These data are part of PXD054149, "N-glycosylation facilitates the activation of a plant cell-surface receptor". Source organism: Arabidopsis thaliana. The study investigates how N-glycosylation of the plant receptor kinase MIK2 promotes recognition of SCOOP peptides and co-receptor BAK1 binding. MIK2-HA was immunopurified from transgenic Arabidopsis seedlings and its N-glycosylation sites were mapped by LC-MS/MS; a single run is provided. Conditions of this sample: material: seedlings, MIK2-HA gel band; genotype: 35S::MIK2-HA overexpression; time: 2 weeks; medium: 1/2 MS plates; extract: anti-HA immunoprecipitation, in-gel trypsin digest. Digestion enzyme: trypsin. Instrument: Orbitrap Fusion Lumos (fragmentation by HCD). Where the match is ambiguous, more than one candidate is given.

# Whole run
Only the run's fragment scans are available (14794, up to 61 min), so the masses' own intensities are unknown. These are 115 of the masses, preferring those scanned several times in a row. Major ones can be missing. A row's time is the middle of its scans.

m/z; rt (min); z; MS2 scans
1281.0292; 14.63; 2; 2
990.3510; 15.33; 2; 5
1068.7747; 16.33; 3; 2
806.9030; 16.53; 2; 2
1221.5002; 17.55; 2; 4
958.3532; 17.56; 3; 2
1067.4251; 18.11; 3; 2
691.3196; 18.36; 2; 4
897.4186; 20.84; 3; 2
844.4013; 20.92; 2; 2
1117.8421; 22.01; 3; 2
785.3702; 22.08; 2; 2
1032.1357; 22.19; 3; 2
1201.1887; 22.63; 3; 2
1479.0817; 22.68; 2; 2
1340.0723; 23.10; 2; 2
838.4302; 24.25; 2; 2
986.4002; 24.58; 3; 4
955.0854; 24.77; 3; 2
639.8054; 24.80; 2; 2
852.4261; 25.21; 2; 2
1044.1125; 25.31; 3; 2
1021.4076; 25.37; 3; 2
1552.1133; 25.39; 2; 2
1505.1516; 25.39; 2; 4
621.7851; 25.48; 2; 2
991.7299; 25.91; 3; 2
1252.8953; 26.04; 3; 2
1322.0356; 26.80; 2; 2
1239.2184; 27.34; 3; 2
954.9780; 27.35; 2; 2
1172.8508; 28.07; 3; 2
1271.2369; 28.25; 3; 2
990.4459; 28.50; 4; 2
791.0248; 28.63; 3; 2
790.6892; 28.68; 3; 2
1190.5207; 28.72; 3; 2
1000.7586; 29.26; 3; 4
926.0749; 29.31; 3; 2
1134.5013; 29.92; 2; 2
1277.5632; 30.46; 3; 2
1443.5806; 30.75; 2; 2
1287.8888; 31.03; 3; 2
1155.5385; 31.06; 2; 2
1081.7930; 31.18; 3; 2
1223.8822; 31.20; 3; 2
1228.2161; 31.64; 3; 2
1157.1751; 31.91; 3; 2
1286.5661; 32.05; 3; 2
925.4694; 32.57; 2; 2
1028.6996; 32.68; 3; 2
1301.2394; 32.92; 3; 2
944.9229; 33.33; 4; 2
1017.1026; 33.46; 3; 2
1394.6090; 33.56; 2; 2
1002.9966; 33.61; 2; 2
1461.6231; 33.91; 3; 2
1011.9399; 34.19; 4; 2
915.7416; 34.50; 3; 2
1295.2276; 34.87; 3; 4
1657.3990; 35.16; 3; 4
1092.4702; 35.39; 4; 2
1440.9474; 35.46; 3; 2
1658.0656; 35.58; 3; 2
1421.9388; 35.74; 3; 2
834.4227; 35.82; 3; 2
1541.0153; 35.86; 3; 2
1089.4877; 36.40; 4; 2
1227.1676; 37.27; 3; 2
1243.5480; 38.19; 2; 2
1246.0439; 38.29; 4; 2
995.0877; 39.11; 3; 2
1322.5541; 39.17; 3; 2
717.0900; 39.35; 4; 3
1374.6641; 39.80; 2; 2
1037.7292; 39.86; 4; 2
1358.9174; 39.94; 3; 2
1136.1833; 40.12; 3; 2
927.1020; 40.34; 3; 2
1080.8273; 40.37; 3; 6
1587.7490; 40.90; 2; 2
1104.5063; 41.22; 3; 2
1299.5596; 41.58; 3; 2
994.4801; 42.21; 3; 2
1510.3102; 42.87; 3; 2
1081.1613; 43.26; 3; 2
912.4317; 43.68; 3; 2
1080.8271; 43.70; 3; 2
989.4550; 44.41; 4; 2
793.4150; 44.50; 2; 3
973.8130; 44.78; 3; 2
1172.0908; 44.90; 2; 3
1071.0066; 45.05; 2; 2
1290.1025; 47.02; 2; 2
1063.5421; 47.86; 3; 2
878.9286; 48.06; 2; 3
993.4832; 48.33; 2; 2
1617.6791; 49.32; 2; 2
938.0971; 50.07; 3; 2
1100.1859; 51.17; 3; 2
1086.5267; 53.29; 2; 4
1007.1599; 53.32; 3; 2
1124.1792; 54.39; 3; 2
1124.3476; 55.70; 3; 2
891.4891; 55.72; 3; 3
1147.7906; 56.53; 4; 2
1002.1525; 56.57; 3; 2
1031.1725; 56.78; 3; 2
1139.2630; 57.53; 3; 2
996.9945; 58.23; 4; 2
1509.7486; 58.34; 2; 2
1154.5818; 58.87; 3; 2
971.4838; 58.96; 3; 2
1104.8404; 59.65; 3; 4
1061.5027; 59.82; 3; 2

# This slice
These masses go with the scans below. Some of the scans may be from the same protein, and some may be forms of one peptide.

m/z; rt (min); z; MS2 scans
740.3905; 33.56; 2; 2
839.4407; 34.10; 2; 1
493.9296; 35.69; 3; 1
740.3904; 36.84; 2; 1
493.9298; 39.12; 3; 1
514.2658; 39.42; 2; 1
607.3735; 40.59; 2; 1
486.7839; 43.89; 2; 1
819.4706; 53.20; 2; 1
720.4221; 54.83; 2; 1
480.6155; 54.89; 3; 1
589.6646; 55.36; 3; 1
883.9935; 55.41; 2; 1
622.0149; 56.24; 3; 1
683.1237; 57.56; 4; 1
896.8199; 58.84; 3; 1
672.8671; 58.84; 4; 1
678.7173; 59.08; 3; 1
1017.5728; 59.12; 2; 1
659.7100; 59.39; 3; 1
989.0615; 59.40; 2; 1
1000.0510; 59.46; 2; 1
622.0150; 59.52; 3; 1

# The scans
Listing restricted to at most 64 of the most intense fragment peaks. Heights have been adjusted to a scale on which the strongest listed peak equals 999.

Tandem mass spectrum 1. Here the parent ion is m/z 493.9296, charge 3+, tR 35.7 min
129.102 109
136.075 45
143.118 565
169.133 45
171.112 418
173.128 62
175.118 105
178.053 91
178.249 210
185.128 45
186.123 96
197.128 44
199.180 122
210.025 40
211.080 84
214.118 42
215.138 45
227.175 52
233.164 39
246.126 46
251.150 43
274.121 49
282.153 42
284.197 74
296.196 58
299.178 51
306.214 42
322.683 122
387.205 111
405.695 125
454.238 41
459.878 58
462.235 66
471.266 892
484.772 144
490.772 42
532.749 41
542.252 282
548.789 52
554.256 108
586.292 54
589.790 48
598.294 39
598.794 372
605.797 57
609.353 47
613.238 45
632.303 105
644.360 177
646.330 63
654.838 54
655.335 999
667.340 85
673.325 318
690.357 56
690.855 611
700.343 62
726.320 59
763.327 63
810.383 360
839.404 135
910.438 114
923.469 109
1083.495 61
Matched peaks: y1 +R (175.118), y4 +PQA (471.266), y5 +D (586.292), y6 +S (673.325), y7 +H (810.383), y7++ (405.695), y8 +L (923.469), y8++ (462.235), y9 +C(cam) (1083.495), y9++ (542.252), y10++ +L (598.794), y11++ +L (655.335), y12++ +A (690.855), b2 +VA (171.112), b3 +L (284.197), y4-NH3 (454.238), y10-H2O++ (589.790), y11-H2O++ (646.330), a2 (143.118), int. AL (185.128), int. LL-CO (199.180), int. LL (227.175), int. LC(cam)-CO (246.126), int. LH (251.150), int. LC(cam) (274.121), int. LLC(cam) (387.205)
Interpretation: VALLC(cam)LHSDPQAR
Confidence: high, 99%
Protein: MDIS1-interacting receptor like kinase 2 (MIK2, Q8VZG8)

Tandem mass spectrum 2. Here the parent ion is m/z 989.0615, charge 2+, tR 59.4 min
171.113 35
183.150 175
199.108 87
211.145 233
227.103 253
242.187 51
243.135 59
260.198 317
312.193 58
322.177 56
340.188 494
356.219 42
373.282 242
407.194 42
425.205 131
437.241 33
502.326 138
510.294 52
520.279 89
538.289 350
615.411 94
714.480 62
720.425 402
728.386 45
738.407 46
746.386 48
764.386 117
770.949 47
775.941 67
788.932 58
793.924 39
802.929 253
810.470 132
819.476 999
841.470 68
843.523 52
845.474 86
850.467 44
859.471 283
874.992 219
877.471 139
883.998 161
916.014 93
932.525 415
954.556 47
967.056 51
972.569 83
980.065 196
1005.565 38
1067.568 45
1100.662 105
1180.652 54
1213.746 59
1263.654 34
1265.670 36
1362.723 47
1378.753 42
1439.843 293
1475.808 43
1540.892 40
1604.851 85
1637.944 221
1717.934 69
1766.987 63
Matched peaks: y2 +LK (260.198), y3 +I (373.282), y4 +E (502.326), y5 +L (615.411), y6 +V (714.480), y7 +E (843.523), y8 +E (972.569), y9 +K (1100.662), y10 +I (1213.746), y12 +PE (1439.843), y12++ (720.425), y13 +T (1540.892), y13++ (770.949), y14 +P (1637.944), y14++ (819.476), y15 +E (1766.987), y15++ (883.998), y16++ +P (932.525), b2 +LP (211.145), b3 +E (340.188), b4 +P (437.241), b5 +T (538.289), b7 +PE (764.386), b8 +I (877.471), b9 +K (1005.565), b11 +EE (1263.654), b12 +V (1362.723), b13 +L (1475.808), b13++ (738.407), b14 +E (1604.851), b14++ (802.929), b15 +I (1717.934), b15++ (859.471), b16++ +L (916.014), y2-H2O (242.187), y8-H2O (954.556), y14-H2O++ (810.470), y15-H2O++ (874.992), b3-H2O (322.177), b5-H2O (520.279), b14-H2O++ (793.924), b15-H2O++ (850.467), a2 (183.150), a3 (312.193), a5 (510.294), precursor-H2O++ (980.065), int. PT-CO (171.113), int. PT (199.108), int. PE (227.103), int. EI (243.135), int. LEI (356.219), int. PEPT (425.205)
Interpretation: LPEPTPEIKEEVLEILK
Confidence: high, 99%
Protein: MDIS1-interacting receptor like kinase 2 (MIK2, Q8VZG8)

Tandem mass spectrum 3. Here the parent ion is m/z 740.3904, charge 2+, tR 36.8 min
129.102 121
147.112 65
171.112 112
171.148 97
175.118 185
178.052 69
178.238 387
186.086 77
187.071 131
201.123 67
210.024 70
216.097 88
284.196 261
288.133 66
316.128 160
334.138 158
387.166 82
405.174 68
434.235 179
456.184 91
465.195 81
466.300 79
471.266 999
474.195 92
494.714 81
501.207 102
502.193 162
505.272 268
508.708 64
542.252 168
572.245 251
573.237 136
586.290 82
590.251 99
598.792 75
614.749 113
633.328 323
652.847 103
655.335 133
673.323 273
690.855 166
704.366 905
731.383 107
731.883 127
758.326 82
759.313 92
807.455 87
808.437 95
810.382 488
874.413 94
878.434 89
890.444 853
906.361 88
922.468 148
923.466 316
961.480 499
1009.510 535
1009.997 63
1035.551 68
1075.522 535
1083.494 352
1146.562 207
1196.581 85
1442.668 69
The same neutral mass as scan 1, at another charge. Shared peaks include that scan's y6, y7, y8, y9, y9++, y10++, y11++ and y12++.
Matched peaks: y1 +R (175.118), y4 +PQA (471.266), y5 +D (586.290), y6 +S (673.323), y7 +H (810.382), y8 +L (923.466), y9 +C(cam) (1083.494), y9++ (542.252), y10 +L (1196.581), y10++ (598.792), y11++ +L (655.335), y12++ +A (690.855), b2 +VA (171.112), b3 +L (284.196), b7 (807.455), b9 +SD (1009.510), precursor-H2O++ (731.383), precursor-H2O++ isotope (731.883)
Interpretation: VALLC(cam)LHSDPQAR
Confidence: high, 99%
Protein: MDIS1-interacting receptor like kinase 2 (MIK2, Q8VZG8)

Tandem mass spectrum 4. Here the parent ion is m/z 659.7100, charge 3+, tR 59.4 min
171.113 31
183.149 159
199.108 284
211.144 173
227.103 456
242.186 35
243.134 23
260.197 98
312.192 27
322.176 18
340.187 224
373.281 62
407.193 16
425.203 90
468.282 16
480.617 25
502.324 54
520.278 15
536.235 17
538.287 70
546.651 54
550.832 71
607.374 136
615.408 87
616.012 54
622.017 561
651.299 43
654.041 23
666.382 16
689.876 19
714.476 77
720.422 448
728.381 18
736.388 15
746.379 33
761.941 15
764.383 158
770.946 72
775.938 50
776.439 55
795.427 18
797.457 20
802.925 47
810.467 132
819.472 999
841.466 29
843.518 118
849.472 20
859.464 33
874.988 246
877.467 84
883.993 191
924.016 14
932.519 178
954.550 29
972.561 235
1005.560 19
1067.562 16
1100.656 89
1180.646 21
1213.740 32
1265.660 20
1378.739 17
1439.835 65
Same neutral mass as scan 2, at another charge and at about the same time. Shared peaks include that scan's y9, y10, y12, y12++, y13++, y14++, y15++ and y16++.
Matched peaks: y2 +LK (260.197), y3 +I (373.281), y4 +E (502.324), y5 +L (615.408), y6 +V (714.476), y7 +E (843.518), y8 +E (972.561), y9 +K (1100.656), y9++ (550.832), y10 +I (1213.740), y10++ (607.374), y12 +PE (1439.835), y12++ (720.422), y13++ +T (770.946), y14++ +P (819.472), y14+++ (546.651), y15++ +E (883.993), y16++ +P (932.519), y16+++ (622.017), b2 +LP (211.144), b3 +E (340.187), b5 +PT (538.287), b7 +PE (764.383), b8 +I (877.467), b9 +K (1005.560), b14++ (802.925), b15++ +I (859.464), y2-H2O (242.186), y8-H2O (954.550), y13-H2O++ (761.941), y14-H2O++ (810.467), y15-H2O++ (874.988), b3-H2O (322.176), b5-H2O (520.278), b7-H2O (746.379), a2 (183.149), a3 (312.192), a7 (736.388), a8 (849.472), precursor-NH3+++ (654.041), int. PT-CO (171.113), int. PT (199.108), int. PE (227.103), int. EI (243.134), int. PEPT (425.203), int. PEIK (468.282), int. PEPTPE (651.299), int. PTPEIK (666.382)
Interpretation: LPEPTPEIKEEVLEILK
Confidence: high, 99%
Protein: MDIS1-interacting receptor like kinase 2 (MIK2, Q8VZG8)

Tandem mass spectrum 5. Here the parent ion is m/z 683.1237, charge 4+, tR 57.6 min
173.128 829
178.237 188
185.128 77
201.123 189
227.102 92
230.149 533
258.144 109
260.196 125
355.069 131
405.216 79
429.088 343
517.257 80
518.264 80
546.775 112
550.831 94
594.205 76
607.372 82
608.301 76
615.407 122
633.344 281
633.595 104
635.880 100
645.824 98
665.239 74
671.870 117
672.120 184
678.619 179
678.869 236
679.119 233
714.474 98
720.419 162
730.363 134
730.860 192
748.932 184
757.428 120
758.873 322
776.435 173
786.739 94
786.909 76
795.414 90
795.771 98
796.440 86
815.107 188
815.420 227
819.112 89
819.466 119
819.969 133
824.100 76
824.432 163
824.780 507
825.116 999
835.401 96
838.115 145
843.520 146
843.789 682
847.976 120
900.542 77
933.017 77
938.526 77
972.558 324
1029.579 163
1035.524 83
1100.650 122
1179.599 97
Matched peaks: y2 +LK (260.196), y5 +LEI (615.407), y6 +V (714.474), y7 +E (843.520), y8 +E (972.558), y9 +K (1100.650), y9++ (550.831), y10++ +I (607.372), y12++ +PE (720.419), y14++ +PT (819.466), y19+++ (776.435), y21+++ +SD (843.789), b2 +SI (201.123), b7++ (405.216), b9++ +PE(cam) (546.775), b11++ +PT (645.824), b13++ +PE (758.873), b14++ +I (815.420), b21+++ (824.100), a2 (173.128), precursor-H2O++++ (678.619), precursor-NH3++++ (678.869), precursor-NH3++++ isotope (679.119), y14++ isotope (819.969), b21+++ isotope (824.432)
Interpretation: SISDHRLPE(cam)PTPEIKEEVLEILK
Confidence: very low, 30%
Next best: SISDHRLPEPTPE(cam)IKEEVLEILK [very low, 25%]; SISD(cam)HRLPEPTPEIKEEVLEILK [very low, 5%]
Too few site-determining ions to place the modification firmly.
Protein: MDIS1-interacting receptor like kinase 2 (MIK2, Q8VZG8), if the peptide is right

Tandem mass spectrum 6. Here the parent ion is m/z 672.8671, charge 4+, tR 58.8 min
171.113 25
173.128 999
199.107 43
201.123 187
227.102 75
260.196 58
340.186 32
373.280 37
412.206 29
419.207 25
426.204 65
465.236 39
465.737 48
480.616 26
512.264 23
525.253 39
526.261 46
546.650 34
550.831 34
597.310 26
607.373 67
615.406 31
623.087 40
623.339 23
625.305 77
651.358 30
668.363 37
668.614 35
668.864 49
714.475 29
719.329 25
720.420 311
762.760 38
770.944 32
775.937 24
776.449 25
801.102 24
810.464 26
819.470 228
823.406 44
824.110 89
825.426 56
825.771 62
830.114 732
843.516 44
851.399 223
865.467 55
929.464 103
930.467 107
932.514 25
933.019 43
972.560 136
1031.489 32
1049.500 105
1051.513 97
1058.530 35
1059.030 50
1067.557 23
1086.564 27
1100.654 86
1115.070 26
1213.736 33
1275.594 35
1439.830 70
Compared with scan 2, the neutral mass is about 711.33 Da heavier. The peaks in common include scan 2's y8, y9, y10, y12, y12++, y13++, y14++ and y16++. Shifted by that mass: scan 2's b3 to 1051.513 (b9 here).
Matched peaks: y2 +LK (260.196), y3 +I (373.280), y5 +LE (615.406), y6 +V (714.475), y7 +E (843.516), y8 +E (972.560), y9 +K (1100.654), y9++ (550.831), y10 +I (1213.736), y10++ (607.373), y12 +PE (1439.830), y12++ (720.420), y12+++ (480.616), y13++ +T (770.944), y14++ +P (819.470), y14+++ (546.650), y16++ +PE (932.514), y19+++ +H(ox)RL (762.760), y20+++ +D (801.102), y21+++ +S (830.114), b2 +SI (201.123), b7 (825.426), b9 +PE (1051.513), b9++ (526.261), b11++ +PT (625.305), y14-H2O++ (810.464), a2 (173.128), precursor-H2O++++ (668.363), precursor-NH3++++ (668.614), int. PT-CO (171.113), int. PT (199.107), int. PE (227.102), int. LPE (340.186), precursor-NH3++++ isotope (668.864), y16++ isotope (933.019)
Interpretation: SISDH(ox)RLPEPTPEIKEEVLEILK
Confidence: medium, 65%
Protein: MDIS1-interacting receptor like kinase 2 (MIK2, Q8VZG8), if the peptide is right

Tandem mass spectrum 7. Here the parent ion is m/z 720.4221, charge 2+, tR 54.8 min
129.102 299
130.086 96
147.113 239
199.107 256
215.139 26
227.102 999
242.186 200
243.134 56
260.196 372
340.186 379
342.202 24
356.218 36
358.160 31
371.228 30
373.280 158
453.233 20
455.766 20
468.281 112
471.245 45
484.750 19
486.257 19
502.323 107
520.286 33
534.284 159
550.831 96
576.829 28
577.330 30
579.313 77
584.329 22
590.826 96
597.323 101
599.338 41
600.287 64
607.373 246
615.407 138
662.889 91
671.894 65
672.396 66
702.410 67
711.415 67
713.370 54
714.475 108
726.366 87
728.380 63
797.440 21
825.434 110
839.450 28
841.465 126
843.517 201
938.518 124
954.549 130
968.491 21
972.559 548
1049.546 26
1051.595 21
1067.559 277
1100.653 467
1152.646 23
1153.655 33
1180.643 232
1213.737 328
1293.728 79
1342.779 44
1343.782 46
Against scan 4, the neutral mass is about 537.28 Da lighter. The peaks in common include scan 4's y5, y6, y7, y8, y9, y9++, y10 and y10++. Moved by the same mass, divided by the ion's charge: scan 4's b7 to 227.102 (b2 here), b8 to 340.186 (b3 here), b9 to 468.281 (b4 here), b14++ to 534.284 (b9++ here), b15++ to 590.826 (b10++ here).
Matched peaks: y1 +K (147.113), y2 +L (260.196), y3 +I (373.280), y4 +E (502.323), y5 +L (615.407), y6 +V (714.475), y7 +E (843.517), y8 +E (972.559), y9 +K (1100.653), y9++ (550.831), y10 +I (1213.737), y10++ (607.373), y11 +E (1342.779), y11++ (671.894), b2 +PE (227.102), b3 +I (340.186), b4 +K (468.281), b5 +E (597.323), b6 +E (726.366), b7 +V (825.434), b8 +L (938.518), b9 +E (1067.559), b9++ (534.284), b10 +I (1180.643), b10++ (590.826), b11 +L (1293.728), y1-H2O (129.102), y1-NH3 (130.086), y2-H2O (242.186), y8-H2O (954.549), y11-H2O++ (662.889), b5-H2O (579.313), b9-H2O (1049.546), a2 (199.107), a7 (797.440), a10 (1152.646), precursor-H2O++ (711.415), int. EI-CO (215.139), int. EI (243.134), int. EVL (342.202), int. LEI (356.218), int. EEV (358.160), int. EIK (371.228), int. EEVL (471.245), int. KEEV (486.257), y11++ isotope (672.396), y11 isotope (1343.782)
Interpretation: PEIKEEVLEILK
Confidence: high, 99%
Protein: MDIS1-interacting receptor like kinase 2 (MIK2, Q8VZG8)

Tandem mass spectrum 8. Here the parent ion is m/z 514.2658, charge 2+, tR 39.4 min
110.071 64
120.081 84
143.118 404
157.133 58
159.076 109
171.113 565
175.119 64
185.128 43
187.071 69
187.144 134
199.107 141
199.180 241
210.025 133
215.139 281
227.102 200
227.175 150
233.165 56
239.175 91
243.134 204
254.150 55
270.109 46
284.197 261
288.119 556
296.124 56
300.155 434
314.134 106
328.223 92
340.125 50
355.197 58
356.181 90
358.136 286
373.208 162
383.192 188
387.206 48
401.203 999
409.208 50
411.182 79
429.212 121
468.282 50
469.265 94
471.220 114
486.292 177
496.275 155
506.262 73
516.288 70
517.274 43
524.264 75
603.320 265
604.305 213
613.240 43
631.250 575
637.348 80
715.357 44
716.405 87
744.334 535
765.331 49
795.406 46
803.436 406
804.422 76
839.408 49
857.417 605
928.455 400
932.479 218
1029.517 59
Compared with scan 3, this peptide measures about 452.25 Da lighter. The peaks in common include scan 3's b2 and b3. Moved by the same mass, divided by the ion's charge: scan 3's y7 to 358.136 (y3 here), y8 to 471.220 (y4 here), y9 to 631.250 (y5 here), y10 to 744.334 (y6 here), y11++ to 429.212 (y7++ here).
Matched peaks: y3 +HSD (358.136), y4 +L (471.220), y5 +C(cam) (631.250), y6 +L (744.334), y7 +L (857.417), y7++ (429.212), y8 +A (928.455), b2 +VA (171.113), b3 +L (284.197), y3-H2O (340.125), y5-H2O (613.240), y7-H2O (839.408), a2 (143.118), int. LLC(cam) (387.206), int. C(cam)LH (411.182), int. LC(cam)LH (524.264), imm H (110.071)
Interpretation: VALLC(cam)LHSD
Confidence: high, 99%
Protein: MDIS1-interacting receptor like kinase 2 (MIK2, Q8VZG8)

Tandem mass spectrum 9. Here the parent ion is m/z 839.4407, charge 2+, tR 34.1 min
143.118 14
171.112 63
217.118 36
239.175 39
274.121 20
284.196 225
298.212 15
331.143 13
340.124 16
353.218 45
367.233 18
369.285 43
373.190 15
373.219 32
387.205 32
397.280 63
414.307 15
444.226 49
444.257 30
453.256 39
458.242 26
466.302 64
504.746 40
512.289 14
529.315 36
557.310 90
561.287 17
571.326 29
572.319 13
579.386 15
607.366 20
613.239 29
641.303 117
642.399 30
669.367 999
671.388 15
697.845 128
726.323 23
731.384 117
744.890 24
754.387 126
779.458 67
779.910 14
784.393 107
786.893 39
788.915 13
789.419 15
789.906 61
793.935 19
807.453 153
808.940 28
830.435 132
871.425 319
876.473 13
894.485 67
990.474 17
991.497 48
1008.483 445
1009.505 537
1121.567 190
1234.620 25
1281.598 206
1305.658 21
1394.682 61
Relative to scan 1, this peptide measures about 198.10 Da heavier. Recurring here: scan 1's b2 and b3. Moved by the same mass: that scan's y1 to 373.219 (y3 here), y4 to 669.367 (y6 here), y5 to 784.393 (y7 here), y6 to 871.425 (y8 here), y7 to 1008.483 (y9 here).
Matched peaks: y2 +PT (217.118), y3 +R (373.219), y4 +A (444.257), y5 +Q (572.319), y6 +P (669.367), y7 +D (784.393), y8 +S (871.425), y9 +H (1008.483), y9++ (504.746), y10 +L (1121.567), y10++ (561.287), y11 +C(cam) (1281.598), y11++ (641.303), y12 +L (1394.682), y12++ (697.845), y13++ +L (754.387), y14++ +A (789.906), b2 +VA (171.112), b3 +L (284.196), b4 +L (397.280), b5 +C(cam) (557.310), b7 +LH (807.453), b8 +S (894.485), b9 +D (1009.505), b11 +PQ (1234.620), b12 +A (1305.658), b13++ +R (731.384), b14++ +P (779.910), y9-H2O (990.474), b8-H2O (876.473), b9-H2O (991.497), a2 (143.118), a4 (369.285), a5 (529.315), a7 (779.458), precursor-H2O++ (830.435), int. LC(cam) (274.121), int. ALL (298.212), int. HSD (340.124), int. LLC(cam) (387.205), int. PQAR (453.256), int. ALLC(cam) (458.242)
Interpretation: VALLC(cam)LHSDPQARPT
Confidence: high, 99%
Protein: MDIS1-interacting receptor like kinase 2 (MIK2, Q8VZG8)

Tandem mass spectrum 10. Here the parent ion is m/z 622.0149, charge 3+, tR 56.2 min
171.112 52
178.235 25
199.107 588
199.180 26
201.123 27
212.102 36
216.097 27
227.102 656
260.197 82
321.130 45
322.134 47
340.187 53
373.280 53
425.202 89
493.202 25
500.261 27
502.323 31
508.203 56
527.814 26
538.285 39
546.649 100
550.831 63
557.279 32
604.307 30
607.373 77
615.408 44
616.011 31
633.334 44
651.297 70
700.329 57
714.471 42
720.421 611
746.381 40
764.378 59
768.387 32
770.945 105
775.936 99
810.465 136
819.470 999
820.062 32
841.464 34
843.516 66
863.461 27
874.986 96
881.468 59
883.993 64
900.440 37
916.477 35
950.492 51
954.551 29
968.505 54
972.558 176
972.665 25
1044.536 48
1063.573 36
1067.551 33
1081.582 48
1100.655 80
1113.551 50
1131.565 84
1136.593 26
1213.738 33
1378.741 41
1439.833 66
Compared with scan 4, the neutral mass is about 113.09 Da lighter. The peaks in common include scan 4's y10, y10++, y12, y12++, y13++, y14++, y14+++ and y15++. Shifted by that mass, divided by the ion's charge: that scan's b3 to 227.102 (b2 here), b5 to 425.202 (b4 here), b7 to 651.297 (b6 here), b8 to 764.378 (b7 here), b14++ to 746.381 (b13++ here).
Matched peaks: y2 +LK (260.197), y3 +I (373.280), y4 +E (502.323), y5 +L (615.408), y6 +V (714.471), y7 +E (843.516), y8 +E (972.558), y9 +K (1100.655), y9++ (550.831), y10 +I (1213.738), y10++ (607.373), y12 +PE (1439.833), y12++ (720.421), y13++ +T (770.945), y14++ +P (819.470), y14+++ (546.649), y15++ +E (883.993), b2 +PE (227.102), b4 +PT (425.202), b6 +PE (651.297), b7 +I (764.378), b13++ (746.381), y8-H2O (954.551), y14-H2O++ (810.465), y15-H2O++ (874.986), a2 (199.107), precursor-H2O+++ (616.011), int. PEI (340.187), int. PTPEI (538.285)
Interpretation: PEPTPEIKEEVLEILK
Confidence: high, 99%
Protein: MDIS1-interacting receptor like kinase 2 (MIK2, Q8VZG8)

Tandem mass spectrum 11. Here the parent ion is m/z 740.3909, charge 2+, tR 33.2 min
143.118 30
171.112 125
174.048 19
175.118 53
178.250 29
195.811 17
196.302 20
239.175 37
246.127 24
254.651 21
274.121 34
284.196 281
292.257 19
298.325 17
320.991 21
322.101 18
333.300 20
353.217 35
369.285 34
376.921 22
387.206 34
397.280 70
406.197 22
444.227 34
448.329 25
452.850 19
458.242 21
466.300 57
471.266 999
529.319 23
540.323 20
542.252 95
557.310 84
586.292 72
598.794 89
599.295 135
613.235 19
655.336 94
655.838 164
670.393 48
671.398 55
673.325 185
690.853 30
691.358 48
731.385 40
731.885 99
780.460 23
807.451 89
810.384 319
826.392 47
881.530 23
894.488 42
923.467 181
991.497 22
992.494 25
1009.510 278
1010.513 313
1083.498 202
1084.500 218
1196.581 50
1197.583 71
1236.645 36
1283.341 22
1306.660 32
Same neutral mass as scan 1, at another charge, but 2 min earlier. The peaks in common include scan 1's y6, y7, y8, y9, y9++, y10++, y11++ and y12++.
Matched peaks: y1 +R (175.118), y4 +PQA (471.266), y5 +D (586.292), y6 +S (673.325), y7 +H (810.384), y8 +L (923.467), y9 +C(cam) (1083.498), y9++ (542.252), y10 +L (1196.581), y10++ (598.794), y11++ +L (655.336), y12++ +A (690.853), b2 +VA (171.112), b3 +L (284.196), b4 +L (397.280), b5 +C(cam) (557.310), b6 +L (670.393), b7 +H (807.451), b8 +S (894.488), b9 +D (1009.510), b9-H2O (991.497), a2 (143.118), a4 (369.285), a5 (529.319), precursor-H2O++ (731.385), int. LC(cam)-CO (246.127), int. LC(cam) (274.121), int. LLC(cam) (387.206), int. ALLC(cam) (458.242), y12++ isotope (691.358), b9-H2O isotope (992.494), b9 isotope (1010.513), y9 isotope (1084.500), y10 isotope (1197.583)
Interpretation: VALLC(cam)LHSDPQAR
Confidence: high, 99%
Protein: MDIS1-interacting receptor like kinase 2 (MIK2, Q8VZG8)

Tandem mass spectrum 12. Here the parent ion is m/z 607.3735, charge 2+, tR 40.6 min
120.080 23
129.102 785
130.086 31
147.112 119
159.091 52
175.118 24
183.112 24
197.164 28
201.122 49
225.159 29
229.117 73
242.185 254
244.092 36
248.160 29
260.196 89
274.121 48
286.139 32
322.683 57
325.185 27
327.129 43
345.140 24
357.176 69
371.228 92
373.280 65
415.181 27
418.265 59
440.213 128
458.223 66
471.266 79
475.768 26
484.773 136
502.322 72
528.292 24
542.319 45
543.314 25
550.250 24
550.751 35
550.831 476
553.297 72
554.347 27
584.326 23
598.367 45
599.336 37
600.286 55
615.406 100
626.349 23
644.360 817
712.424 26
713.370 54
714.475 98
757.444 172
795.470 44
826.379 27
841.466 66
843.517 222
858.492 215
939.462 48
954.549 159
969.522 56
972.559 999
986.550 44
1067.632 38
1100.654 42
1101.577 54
Against scan 7, this peptide measures about 226.10 Da lighter. Recurring here: that scan's y3, y4, y5, y6, y7, y8, y9 and y9++. Shifted by that mass: that scan's b4 to 242.185 (b2 here), b5 to 371.228 (b3 here), b7 to 599.336 (b5 here), b8 to 712.424 (b6 here), b9 to 841.466 (b7 here).
Matched peaks: y1 +K (147.112), y2 +L (260.196), y3 +I (373.280), y4 +E (502.322), y5 +L (615.406), y6 +V (714.475), y7 +E (843.517), y8 +E (972.559), y9 +K (1100.654), y9++ (550.831), b2 +IK (242.185), b3 +E (371.228), b5 +EV (599.336), b6 +L (712.424), b7 +E (841.466), b8 +I (954.549), b9 +L (1067.632), y1-H2O (129.102), y1-NH3 (130.086), y9-NH3++ (542.319), b2-NH3 (225.159), precursor-H2O++ (598.367), int. EV-CO (201.122), int. EV (229.117)
Interpretation: IKEEVLEILK
Confidence: high, 99%
Protein: MDIS1-interacting receptor like kinase 2 (MIK2, Q8VZG8)

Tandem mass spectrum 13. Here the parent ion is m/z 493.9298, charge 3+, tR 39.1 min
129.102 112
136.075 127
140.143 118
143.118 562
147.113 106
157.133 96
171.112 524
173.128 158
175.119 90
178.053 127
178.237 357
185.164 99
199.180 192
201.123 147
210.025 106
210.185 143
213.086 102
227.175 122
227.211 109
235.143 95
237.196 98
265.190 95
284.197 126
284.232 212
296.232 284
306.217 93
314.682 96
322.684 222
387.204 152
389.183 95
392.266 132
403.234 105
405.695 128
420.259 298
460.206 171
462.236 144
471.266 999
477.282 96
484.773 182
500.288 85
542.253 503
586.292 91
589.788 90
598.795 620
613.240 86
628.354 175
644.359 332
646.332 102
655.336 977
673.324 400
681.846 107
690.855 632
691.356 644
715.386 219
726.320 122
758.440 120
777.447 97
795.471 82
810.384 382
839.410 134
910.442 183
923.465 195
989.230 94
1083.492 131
The same neutral mass as scan 11, at another charge, but 6 min later. The peaks in common include scan 11's y6, y7, y8, y9, y9++, y10++, y11++ and y12++.
Matched peaks: y1 +R (175.119), y4 +PQA (471.266), y5 +D (586.292), y6 +S (673.324), y7 +H (810.384), y7++ (405.695), y8 +L (923.465), y8++ (462.236), y9 +C(cam) (1083.492), y9++ (542.253), y10++ +L (598.795), y11++ +L (655.336), y12++ +A (690.855), b2 +VA (171.112), b3 +L (284.197), y10-H2O++ (589.788), y11-H2O++ (646.332), y12-H2O++ (681.846), a2 (143.118), int. LL-CO (199.180), int. DP (213.086), int. LL (227.175), int. LLC(cam) (387.204), int. LLC(cam)L (500.288), y12++ isotope (691.356)
Interpretation: VALLC(cam)LHSDPQAR
Confidence: high, 99%
Protein: MDIS1-interacting receptor like kinase 2 (MIK2, Q8VZG8)

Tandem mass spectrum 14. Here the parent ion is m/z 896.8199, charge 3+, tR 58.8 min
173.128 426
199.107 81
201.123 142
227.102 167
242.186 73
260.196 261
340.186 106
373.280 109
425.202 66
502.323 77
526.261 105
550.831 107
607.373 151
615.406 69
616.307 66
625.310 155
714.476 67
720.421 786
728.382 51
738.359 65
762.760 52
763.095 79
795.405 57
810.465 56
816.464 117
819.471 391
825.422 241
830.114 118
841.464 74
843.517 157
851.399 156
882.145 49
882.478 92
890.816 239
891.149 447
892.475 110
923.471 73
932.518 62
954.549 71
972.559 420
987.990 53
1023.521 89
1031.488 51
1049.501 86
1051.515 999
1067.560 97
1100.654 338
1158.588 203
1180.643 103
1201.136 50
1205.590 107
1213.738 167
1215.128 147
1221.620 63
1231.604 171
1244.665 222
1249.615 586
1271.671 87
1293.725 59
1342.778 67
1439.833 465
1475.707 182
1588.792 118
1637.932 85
Compared with scan 2, this peptide measures about 711.33 Da heavier. Recurring here: that scan's y8, y9, y10, y12, y12++, y14, y14++ and y16++. Moved by the same mass, divided by the ion's charge: scan 2's b3 to 1051.515 (b9 here), b5 to 1249.615 (b11 here), b7 to 1475.707 (b13 here), b8 to 1588.792 (b14 here), b14++ to 1158.588 (b20++ here).
Matched peaks: y2 +LK (260.196), y3 +I (373.280), y4 +E (502.323), y5 +L (615.406), y6 +V (714.476), y7 +E (843.517), y8 +E (972.559), y9 +K (1100.654), y9++ (550.831), y10 +I (1213.738), y10++ (607.373), y11 +E (1342.778), y12 +P (1439.833), y12++ (720.421), y14 +PT (1637.932), y14++ (819.471), y16++ +PE (932.518), y21++ (1244.665), y21+++ (830.114), b2 +SI (201.123), b7 (825.422), b9 +PE (1051.515), b9++ (526.261), b11 +PT (1249.615), b11++ (625.310), b13 +PE (1475.707), b13++ (738.359), b14 +I (1588.792), b16++ +KE (923.471), b17++ +E (987.990), b20++ +VLE (1158.588), b21++ +I (1215.128), b22++ +L (1271.671), y2-H2O (242.186), y8-H2O (954.549), y14-H2O++ (810.465), b11-H2O (1231.604), b11-H2O++ (616.307), a2 (173.128), a9 (1023.521), a11 (1221.620), precursor-H2O+++ (890.816), precursor-NH3+++ (891.149), int. PT (199.107), int. PE (227.102), int. LPE (340.186), int. PEPT (425.202)
Interpretation: SISDH(ox)RLPEPTPEIKEEVLEILK
Confidence: medium, 70%
Protein: MDIS1-interacting receptor like kinase 2 (MIK2, Q8VZG8), if the peptide is right

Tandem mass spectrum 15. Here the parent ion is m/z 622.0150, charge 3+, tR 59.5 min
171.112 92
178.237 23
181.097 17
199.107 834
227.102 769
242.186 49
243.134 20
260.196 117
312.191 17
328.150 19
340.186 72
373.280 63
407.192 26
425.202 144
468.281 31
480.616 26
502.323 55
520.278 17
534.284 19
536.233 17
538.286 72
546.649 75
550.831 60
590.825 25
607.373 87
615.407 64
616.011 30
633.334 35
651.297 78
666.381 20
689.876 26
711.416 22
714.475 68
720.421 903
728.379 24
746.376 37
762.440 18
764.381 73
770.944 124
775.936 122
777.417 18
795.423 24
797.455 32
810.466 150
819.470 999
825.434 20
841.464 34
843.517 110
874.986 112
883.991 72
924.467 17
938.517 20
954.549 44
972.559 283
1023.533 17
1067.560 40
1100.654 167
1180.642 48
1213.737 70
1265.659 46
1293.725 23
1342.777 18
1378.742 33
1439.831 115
The same precursor as scan 10, but 3 min later. The peaks in common include that scan's y10, y10++, y12, y12++, y13++, y14++, y14+++ and y15++.
Matched peaks: y2 +LK (260.196), y3 +I (373.280), y4 +E (502.323), y5 +L (615.407), y6 +V (714.475), y7 +E (843.517), y8 +E (972.559), y9 +K (1100.654), y9++ (550.831), y10 +I (1213.737), y10++ (607.373), y11 +E (1342.777), y12 +P (1439.831), y12++ (720.421), y13++ +T (770.944), y14++ +P (819.470), y14+++ (546.649), y15++ +E (883.991), b2 +PE (227.102), b4 +PT (425.202), b6 +PE (651.297), b7 +I (764.381), b13++ (746.376), y2-H2O (242.186), y8-H2O (954.549), y12-H2O++ (711.416), y14-H2O++ (810.466), y15-H2O++ (874.986), b4-H2O (407.192), a2 (199.107), precursor-H2O+++ (616.011), int. EI (243.134), int. EPT (328.150), int. PEI (340.186), int. PEIK (468.281), int. PTPEI (538.286), int. PTPEIK (666.381)
Interpretation: PEPTPEIKEEVLEILK
Confidence: high, 99%
Protein: MDIS1-interacting receptor like kinase 2 (MIK2, Q8VZG8)

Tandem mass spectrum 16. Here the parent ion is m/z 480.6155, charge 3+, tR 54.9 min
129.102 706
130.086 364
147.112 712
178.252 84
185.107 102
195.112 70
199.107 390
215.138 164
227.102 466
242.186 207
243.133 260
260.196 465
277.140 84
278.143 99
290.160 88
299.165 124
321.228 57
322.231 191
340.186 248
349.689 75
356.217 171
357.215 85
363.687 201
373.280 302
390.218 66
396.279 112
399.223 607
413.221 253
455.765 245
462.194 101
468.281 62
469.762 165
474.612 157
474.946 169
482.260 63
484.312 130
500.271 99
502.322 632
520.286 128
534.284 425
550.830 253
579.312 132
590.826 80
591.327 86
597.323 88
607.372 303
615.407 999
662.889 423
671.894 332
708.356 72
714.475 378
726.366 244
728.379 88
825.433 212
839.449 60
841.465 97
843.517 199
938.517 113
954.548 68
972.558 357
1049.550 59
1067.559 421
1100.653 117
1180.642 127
Same neutral mass as scan 7, in a different charge state and at about the same time. Shared peaks include scan 7's y5, y6, y7, y8, y9, y9++, y10++ and y11++.
Matched peaks: y1 +K (147.112), y2 +L (260.196), y3 +I (373.280), y4 +E (502.322), y5 +L (615.407), y6 +V (714.475), y7 +E (843.517), y8 +E (972.558), y9 +K (1100.653), y9++ (550.830), y10++ +I (607.372), y11++ +E (671.894), b2 +PE (227.102), b3 +I (340.186), b4 +K (468.281), b5 +E (597.323), b5++ (299.165), b6 +E (726.366), b6++ (363.687), b7 +V (825.433), b7++ (413.221), b8 +L (938.517), b8++ (469.762), b9 +E (1067.559), b9++ (534.284), b10 +I (1180.642), b10++ (590.826), y1-H2O (129.102), y1-NH3 (130.086), y2-H2O (242.186), y4-H2O (484.312), y8-H2O (954.548), y11-H2O++ (662.889), b5-H2O (579.312), b5-H2O++ (290.160), b6-H2O (708.356), b9-H2O (1049.550), a2 (199.107), precursor-H2O+++ (474.612), int. EI-CO (215.138), int. EI (243.133), int. LEI (356.217), int. EIKE (500.271), precursor-H2O+++ isotope (474.946), b10++ isotope (591.327)
Interpretation: PEIKEEVLEILK
Confidence: high, 99%
Protein: MDIS1-interacting receptor like kinase 2 (MIK2, Q8VZG8)

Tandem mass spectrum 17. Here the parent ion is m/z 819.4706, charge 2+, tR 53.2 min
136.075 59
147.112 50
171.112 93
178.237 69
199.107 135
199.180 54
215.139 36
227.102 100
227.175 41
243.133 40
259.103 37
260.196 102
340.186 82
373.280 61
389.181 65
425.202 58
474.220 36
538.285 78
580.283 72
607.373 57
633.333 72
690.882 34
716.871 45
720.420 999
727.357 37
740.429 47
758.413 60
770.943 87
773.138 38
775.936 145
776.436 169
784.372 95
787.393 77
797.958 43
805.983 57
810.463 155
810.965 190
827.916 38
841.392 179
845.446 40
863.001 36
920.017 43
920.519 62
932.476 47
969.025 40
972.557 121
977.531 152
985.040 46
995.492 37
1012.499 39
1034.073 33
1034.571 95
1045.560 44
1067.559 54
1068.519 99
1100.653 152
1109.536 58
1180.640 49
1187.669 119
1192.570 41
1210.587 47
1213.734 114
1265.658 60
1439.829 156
Against scan 7, this peptide measures about 198.10 Da heavier. The peaks in common include that scan's y1, y2, y3, y8, y9, y10 and y10++. Moved by the same mass, divided by the ion's charge: scan 7's b2 to 425.202 (b4 here), b3 to 538.285 (b5 here), b9 to 1265.658 (b11 here), b9++ to 633.333 (b11++ here), y11++ to 770.943 (y13++ here).
Matched peaks: y1 +K (147.112), y2 +L (260.196), y3 +I (373.280), y8 (972.557), y9 +K (1100.653), y10 +I (1213.734), y10++ (607.373), y12 +PE (1439.829), y12++ (720.420), y13++ +T (770.943), b2 +PT (199.107), b4 +PE (425.202), b5 +I (538.285), b11 (1265.658), b11++ (633.333), a2 (171.112), precursor-H2O++ (810.463), int. IL-CO (199.180), int. EI-CO (215.139), int. PE (227.102), int. IL (227.175), int. EI (243.133), int. PEI (340.186), precursor-H2O++ isotope (810.965)
Interpretation: PTPEIKEEVLEILK
Confidence: high, 99%
Protein: MDIS1-interacting receptor like kinase 2 (MIK2, Q8VZG8)

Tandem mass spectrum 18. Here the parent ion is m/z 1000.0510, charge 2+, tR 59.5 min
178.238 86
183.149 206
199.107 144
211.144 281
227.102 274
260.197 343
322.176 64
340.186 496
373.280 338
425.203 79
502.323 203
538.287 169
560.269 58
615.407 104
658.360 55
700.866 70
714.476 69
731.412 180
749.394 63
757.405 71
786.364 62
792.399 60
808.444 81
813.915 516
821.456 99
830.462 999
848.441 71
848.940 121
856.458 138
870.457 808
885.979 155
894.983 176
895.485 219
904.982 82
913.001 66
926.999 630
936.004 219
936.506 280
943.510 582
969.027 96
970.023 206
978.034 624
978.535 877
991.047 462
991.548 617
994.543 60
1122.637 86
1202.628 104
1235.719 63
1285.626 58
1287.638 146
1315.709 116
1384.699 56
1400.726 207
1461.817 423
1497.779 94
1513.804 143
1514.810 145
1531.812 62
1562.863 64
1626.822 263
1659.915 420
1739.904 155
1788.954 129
Relative to scan 2, this peptide measures about 21.98 Da heavier. Recurring here: scan 2's b2, b3, b5, y2, y3, y4, y5 and y6. Moved by the same mass, divided by the ion's charge: that scan's b11 to 1285.626, b12 to 1384.699, b13 to 1497.779, b13++ to 749.394, b14 to 1626.822.
Matched peaks: y2 +LK (260.197), y3 +I (373.280), y4 +E (502.323), y5 +L (615.407), y6 +V (714.476), y8 +E(na)E (994.543), y9 +K (1122.637), y10 +I (1235.719), y12 +PE (1461.817), y12++ (731.412), y13 +T (1562.863), y14 +P (1659.915), y14++ (830.462), y15 +E (1788.954), y15++ (894.983), y16++ +P (943.510), b2 +LP (211.144), b3 +E (340.186), b5 +PT (538.287), b11 (1285.626), b12 +V (1384.699), b13 +L (1497.779), b13++ (749.394), b14 +E (1626.822), b14++ (813.915), b15 +I (1739.904), b15++ (870.457), b16++ +L (926.999), y14-H2O++ (821.456), y15-H2O++ (885.979), b3-H2O (322.176), a2 (183.149), precursor-H2O++ (991.047), int. PT (199.107), int. PE (227.102), int. PEPT (425.203), y15++ isotope (895.485), precursor-H2O++ isotope (991.548)
Interpretation: LPEPTPEIKEEVLEILK with a sodium ion in place of a proton (+21.982 Da) (unlocalised)
Confidence: fairly high, 90%
Protein: MDIS1-interacting receptor like kinase 2 (MIK2, Q8VZG8)

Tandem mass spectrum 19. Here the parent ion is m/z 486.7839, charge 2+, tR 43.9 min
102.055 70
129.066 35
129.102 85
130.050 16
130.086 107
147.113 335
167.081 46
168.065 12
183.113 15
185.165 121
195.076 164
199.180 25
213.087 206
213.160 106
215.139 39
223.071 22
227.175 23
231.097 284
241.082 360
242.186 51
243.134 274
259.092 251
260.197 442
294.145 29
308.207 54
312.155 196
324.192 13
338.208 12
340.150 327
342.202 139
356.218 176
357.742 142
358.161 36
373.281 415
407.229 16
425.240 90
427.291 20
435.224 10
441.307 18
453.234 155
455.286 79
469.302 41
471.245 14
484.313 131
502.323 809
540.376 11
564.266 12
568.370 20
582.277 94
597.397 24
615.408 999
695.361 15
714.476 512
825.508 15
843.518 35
Compared with scan 12, this peptide measures about 241.18 Da lighter. The peaks in common include that scan's y1, y2, y3, y4, y5, y6 and y7. Moved by the same mass: that scan's b5 to 358.161 (b3 here), b6 to 471.245 (b4 here).
Matched peaks: y1 +K (147.113), y2 +L (260.197), y3 +I (373.281), y4 +E (502.323), y5 +L (615.408), y5++ (308.207), y6 +V (714.476), y6++ (357.742), y7 +E (843.518), b2 +EE (259.092), b3 +V (358.161), b4 +L (471.245), y1-H2O (129.102), y1-NH3 (130.086), y2-H2O (242.186), y4-H2O (484.313), y5-H2O (597.397), y7-H2O (825.508), b2-H2O (241.082), b3-H2O (340.150), b4-H2O (453.234), b5-H2O (582.277), b6-H2O (695.361), a1 (102.055), a2 (231.097), int. VL-CO (185.165), int. IL-CO (199.180), int. VL (213.160), int. LE-CO (215.139), int. IL (227.175), int. LE (243.134), int. EVL-H2O (324.192), int. LEI-H2O (338.208), int. EVL (342.202), int. LEI (356.218), int. VLEI (455.286), int. LEIL (469.302)
Interpretation: EEVLEILK
Confidence: high, 99%
Protein: MDIS1-interacting receptor like kinase 2 (MIK2, Q8VZG8)

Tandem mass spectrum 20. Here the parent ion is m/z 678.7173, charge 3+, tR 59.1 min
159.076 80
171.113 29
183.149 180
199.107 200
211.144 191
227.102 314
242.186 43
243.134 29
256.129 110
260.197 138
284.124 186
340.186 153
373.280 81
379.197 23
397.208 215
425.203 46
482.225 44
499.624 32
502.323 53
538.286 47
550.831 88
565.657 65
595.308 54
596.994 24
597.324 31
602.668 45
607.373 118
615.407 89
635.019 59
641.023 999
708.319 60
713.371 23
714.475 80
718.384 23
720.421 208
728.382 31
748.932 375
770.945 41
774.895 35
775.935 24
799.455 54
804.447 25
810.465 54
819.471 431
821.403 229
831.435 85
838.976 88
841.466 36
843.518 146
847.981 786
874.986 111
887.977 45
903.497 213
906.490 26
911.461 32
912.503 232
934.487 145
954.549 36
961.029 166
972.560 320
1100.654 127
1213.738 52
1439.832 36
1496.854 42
Matched peaks: y2 +LK (260.197), y3 +I (373.280), y4 +E (502.323), y5 +L (615.407), y6 +V (714.475), y7 +E (843.518), y8 +E (972.560), y9 +K (1100.654), y9++ (550.831), y10 +I (1213.738), y10++ (607.373), y12 +PE(cam) (1496.854), y12++ (748.932), y13++ +T (799.455), y14++ +P (847.981), y14+++ (565.657), y15++ +E (912.503), y16++ +P (961.029), y16+++ (641.023), b2 +LP (211.144), b3 +E (340.186), b5 +PT (538.286), b7 +PE(cam) (821.403), b8 +I (934.487), b14++ (831.435), b15++ +I (887.977), y2-H2O (242.186), y8-H2O (954.549), y14-H2O++ (838.976), y15-H2O++ (903.497), a2 (183.149), a8 (906.490), int. PT-CO (171.113), int. PT (199.107), int. PE (227.102), int. LE (243.134), int. PE(cam)-CO (256.129), int. PE(cam) (284.124), int. PE(cam)I-H2O (379.197), int. PE(cam)I (397.208), int. PEPT (425.203), int. PTPE(cam) (482.225), int. PTPE(cam)I (595.308), int. PEPTPE(cam) (708.319)
Interpretation: LPEPTPE(cam)IKEEVLEILK
Confidence: very low, 35%
Next best: LPE(cam)PTPEIKEEVLEILK [very low, 35%]
Too few site-determining ions to place the modification firmly.
Protein: MDIS1-interacting receptor like kinase 2 (MIK2, Q8VZG8), if the peptide is right

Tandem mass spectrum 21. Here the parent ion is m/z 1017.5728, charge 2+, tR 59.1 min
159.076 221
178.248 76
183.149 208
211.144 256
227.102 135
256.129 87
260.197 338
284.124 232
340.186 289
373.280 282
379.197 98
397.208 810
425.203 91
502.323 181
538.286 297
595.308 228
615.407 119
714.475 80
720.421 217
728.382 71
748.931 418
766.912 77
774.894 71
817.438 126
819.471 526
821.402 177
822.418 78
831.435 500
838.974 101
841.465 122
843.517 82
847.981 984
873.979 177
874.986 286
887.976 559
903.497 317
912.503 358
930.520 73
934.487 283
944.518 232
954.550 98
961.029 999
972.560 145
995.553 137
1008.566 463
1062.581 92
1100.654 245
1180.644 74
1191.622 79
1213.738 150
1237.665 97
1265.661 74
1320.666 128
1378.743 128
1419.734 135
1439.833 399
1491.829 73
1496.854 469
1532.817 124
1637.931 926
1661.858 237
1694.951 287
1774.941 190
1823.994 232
Against scan 2, this peptide measures about 57.02 Da heavier. Recurring here: that scan's y7, y8, y9, y10, y12, y12++, y14 and y14++. Moved by the same mass: that scan's b3 to 397.208, b5 to 595.308, b7 to 821.402, b8 to 934.487, b9 to 1062.581.
Matched peaks: y2 +LK (260.197), y3 +I (373.280), y4 +E (502.323), y5 +L (615.407), y6 +V (714.475), y7 +E (843.517), y8 +E (972.560), y9 +K (1100.654), y10 +I (1213.738), y12 +PE (1439.833), y12++ (720.421), y14 +PT (1637.931), y14++ (819.471), y15 +E(cam) (1823.994), y15++ (912.503), y16++ +P (961.029), b2 +LP (211.144), b3 +E(cam) (397.208), b5 +PT (595.308), b7 +PE (821.402), b8 +I (934.487), b9 +K (1062.581), b10 +E (1191.622), b11 +E (1320.666), b12 +V (1419.734), b13 +L (1532.817), b13++ (766.912), b14 +E (1661.858), b14++ (831.435), b15 +I (1774.941), b15++ (887.976), b16++ +L (944.518), y8-H2O (954.550), y15-H2O++ (903.497), b3-H2O (379.197), a2 (183.149), precursor-H2O++ (1008.566), int. PE (227.102), int. PE(cam)-CO (256.129), int. PE(cam) (284.124), int. PEI (340.186), int. PTPE (425.203), int. PTPEI (538.286)
Interpretation: LPE(cam)PTPEIKEEVLEILK
Confidence: medium, 75%
Protein: MDIS1-interacting receptor like kinase 2 (MIK2, Q8VZG8), if the peptide is right

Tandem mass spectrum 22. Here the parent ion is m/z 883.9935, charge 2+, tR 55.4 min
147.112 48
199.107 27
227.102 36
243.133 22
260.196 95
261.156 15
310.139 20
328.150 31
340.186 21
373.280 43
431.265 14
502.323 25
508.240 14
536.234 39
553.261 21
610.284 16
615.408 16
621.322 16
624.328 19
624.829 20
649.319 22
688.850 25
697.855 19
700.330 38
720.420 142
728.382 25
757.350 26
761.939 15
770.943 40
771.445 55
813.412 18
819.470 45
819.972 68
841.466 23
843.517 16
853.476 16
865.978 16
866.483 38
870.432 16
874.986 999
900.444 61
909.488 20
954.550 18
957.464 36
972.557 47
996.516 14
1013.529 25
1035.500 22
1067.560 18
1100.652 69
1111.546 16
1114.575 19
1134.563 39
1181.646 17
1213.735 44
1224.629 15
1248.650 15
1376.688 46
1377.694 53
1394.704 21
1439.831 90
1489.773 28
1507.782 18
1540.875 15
Compared with scan 10, the neutral mass is about 97.05 Da lighter. The peaks in common include scan 10's y7, y8, y9, y10, y12, y12++, y13++ and y14++. Shifted by that mass, divided by the ion's charge: scan 10's b4 to 328.150 (b3 here), b13++ to 697.855 (b12++ here).
Matched peaks: y1 +K (147.112), y2 +L (260.196), y3 +I (373.280), y4 +E (502.323), y5 +L (615.408), y7 +EV (843.517), y8 +E (972.557), y9 +K (1100.652), y10 +I (1213.735), y12 +PE (1439.831), y12++ (720.420), y13 +T (1540.875), y13++ (770.943), y14++ +P (819.470), b2 +EP (227.102), b3 +T (328.150), b12 (1394.704), b12++ (697.855), b13 +I (1507.782), y8-H2O (954.550), y13-H2O++ (761.939), b3-H2O (310.139), b5-H2O (536.234), b6-H2O (649.319), b9-H2O (1035.500), b10-H2O (1134.563), b11-H2O++ (624.328), b12-H2O (1376.688), b12-H2O++ (688.850), b13-H2O (1489.773), a2 (199.107), precursor-H2O++ (874.986), int. EI (243.133), int. PEI (340.186), b11-H2O++ isotope (624.829), y13++ isotope (771.445), y14++ isotope (819.972), b12-H2O isotope (1377.694)
Interpretation: EPTPEIKEEVLEILK
Confidence: high, 99%
Protein: MDIS1-interacting receptor like kinase 2 (MIK2, Q8VZG8)

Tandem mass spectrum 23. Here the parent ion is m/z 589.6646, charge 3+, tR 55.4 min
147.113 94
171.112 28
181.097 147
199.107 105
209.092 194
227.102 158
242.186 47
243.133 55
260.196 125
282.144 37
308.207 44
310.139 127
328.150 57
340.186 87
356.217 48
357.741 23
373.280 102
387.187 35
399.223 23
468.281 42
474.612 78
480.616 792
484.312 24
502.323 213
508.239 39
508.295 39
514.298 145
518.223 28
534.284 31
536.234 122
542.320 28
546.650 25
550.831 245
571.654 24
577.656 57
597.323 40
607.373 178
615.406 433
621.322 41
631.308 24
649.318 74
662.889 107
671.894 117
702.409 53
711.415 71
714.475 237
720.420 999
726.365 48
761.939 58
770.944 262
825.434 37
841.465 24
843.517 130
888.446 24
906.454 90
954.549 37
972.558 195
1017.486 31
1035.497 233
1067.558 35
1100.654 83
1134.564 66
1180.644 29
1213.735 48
The same neutral mass as scan 22, at another charge and at about the same time. Shared peaks include scan 22's y4, y5, y7, y8, y9, y10, y12++ and y13++.
Matched peaks: y1 +K (147.113), y2 +L (260.196), y3 +I (373.280), y4 +E (502.323), y5 +L (615.406), y5++ (308.207), y6 +V (714.475), y6++ (357.741), y7 +E (843.517), y8 +E (972.558), y9 +K (1100.654), y9++ (550.831), y10 +I (1213.735), y10++ (607.373), y11++ +E (671.894), y12++ +P (720.420), y12+++ (480.616), y13++ +T (770.944), y13+++ (514.298), y14+++ +P (546.650), b2 +EP (227.102), b3 +T (328.150), y2-H2O (242.186), y4-H2O (484.312), y8-H2O (954.549), y9-NH3++ (542.320), y11-H2O++ (662.889), y12-H2O++ (711.415), y13-H2O++ (761.939), b2-H2O (209.092), b3-H2O (310.139), b5-H2O (536.234), b6-H2O (649.318), b8-H2O (906.454), b9-H2O (1035.497), b10-H2O (1134.564), a2 (199.107), int. EI (243.133), int. PEI (340.186), int. LEI (356.217), int. KEE (387.187), int. PEIK (468.281), int. PEIKE (597.323), int. PEIKEE (726.365)
Interpretation: EPTPEIKEEVLEILK
Confidence: high, 99%
Protein: MDIS1-interacting receptor like kinase 2 (MIK2, Q8VZG8)

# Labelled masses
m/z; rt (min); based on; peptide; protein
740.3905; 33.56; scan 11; VALLC(cam)LHSDPQAR; MIK2
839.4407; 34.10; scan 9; VALLC(cam)LHSDPQARPT; MIK2
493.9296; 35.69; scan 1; VALLC(cam)LHSDPQAR; MIK2
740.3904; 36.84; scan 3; VALLC(cam)LHSDPQAR; MIK2
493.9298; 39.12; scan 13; VALLC(cam)LHSDPQAR; MIK2
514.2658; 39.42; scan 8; VALLC(cam)LHSD; MIK2
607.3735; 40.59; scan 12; IKEEVLEILK; MIK2
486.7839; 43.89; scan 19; EEVLEILK; MIK2
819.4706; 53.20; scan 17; PTPEIKEEVLEILK; MIK2
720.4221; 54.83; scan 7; PEIKEEVLEILK; MIK2
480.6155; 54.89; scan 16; PEIKEEVLEILK; MIK2
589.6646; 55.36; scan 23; EPTPEIKEEVLEILK; MIK2
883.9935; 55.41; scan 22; EPTPEIKEEVLEILK; MIK2
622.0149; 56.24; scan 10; PEPTPEIKEEVLEILK; MIK2
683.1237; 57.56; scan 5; SISDHRLPE(cam)PTPEIKEEVLEILK (only a guess); MIK2, if the peptide is right
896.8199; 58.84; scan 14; SISDH(ox)RLPEPTPEIKEEVLEILK (uncertain); MIK2, if the peptide is right
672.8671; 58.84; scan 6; SISDH(ox)RLPEPTPEIKEEVLEILK (uncertain); MIK2, if the peptide is right
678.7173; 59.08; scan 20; LPEPTPE(cam)IKEEVLEILK (only a guess); MIK2, if the peptide is right
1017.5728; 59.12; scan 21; LPE(cam)PTPEIKEEVLEILK (uncertain); MIK2, if the peptide is right
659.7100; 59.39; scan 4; LPEPTPEIKEEVLEILK; MIK2
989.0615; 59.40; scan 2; LPEPTPEIKEEVLEILK; MIK2
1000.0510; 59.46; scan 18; LPEPTPEIKEEVLEILK and a sodium ion in place of a proton (+21.982 Da), position not fixed by the fragments; MIK2
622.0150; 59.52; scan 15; PEPTPEIKEEVLEILK; MIK2

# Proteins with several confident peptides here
- Scans 1, 2, 3, 4, 7, 8, 9, 10, 11, 12, 13, 15, 16, 17, 18, 19, 22 and 23: 10 peptides of MDIS1-interacting receptor like kinase 2 (MIK2, Q8VZG8). These scans cover residues 1005-1036 of its 1045 residues. Scans 5, 6, 14, 20 and 21 may belong here too.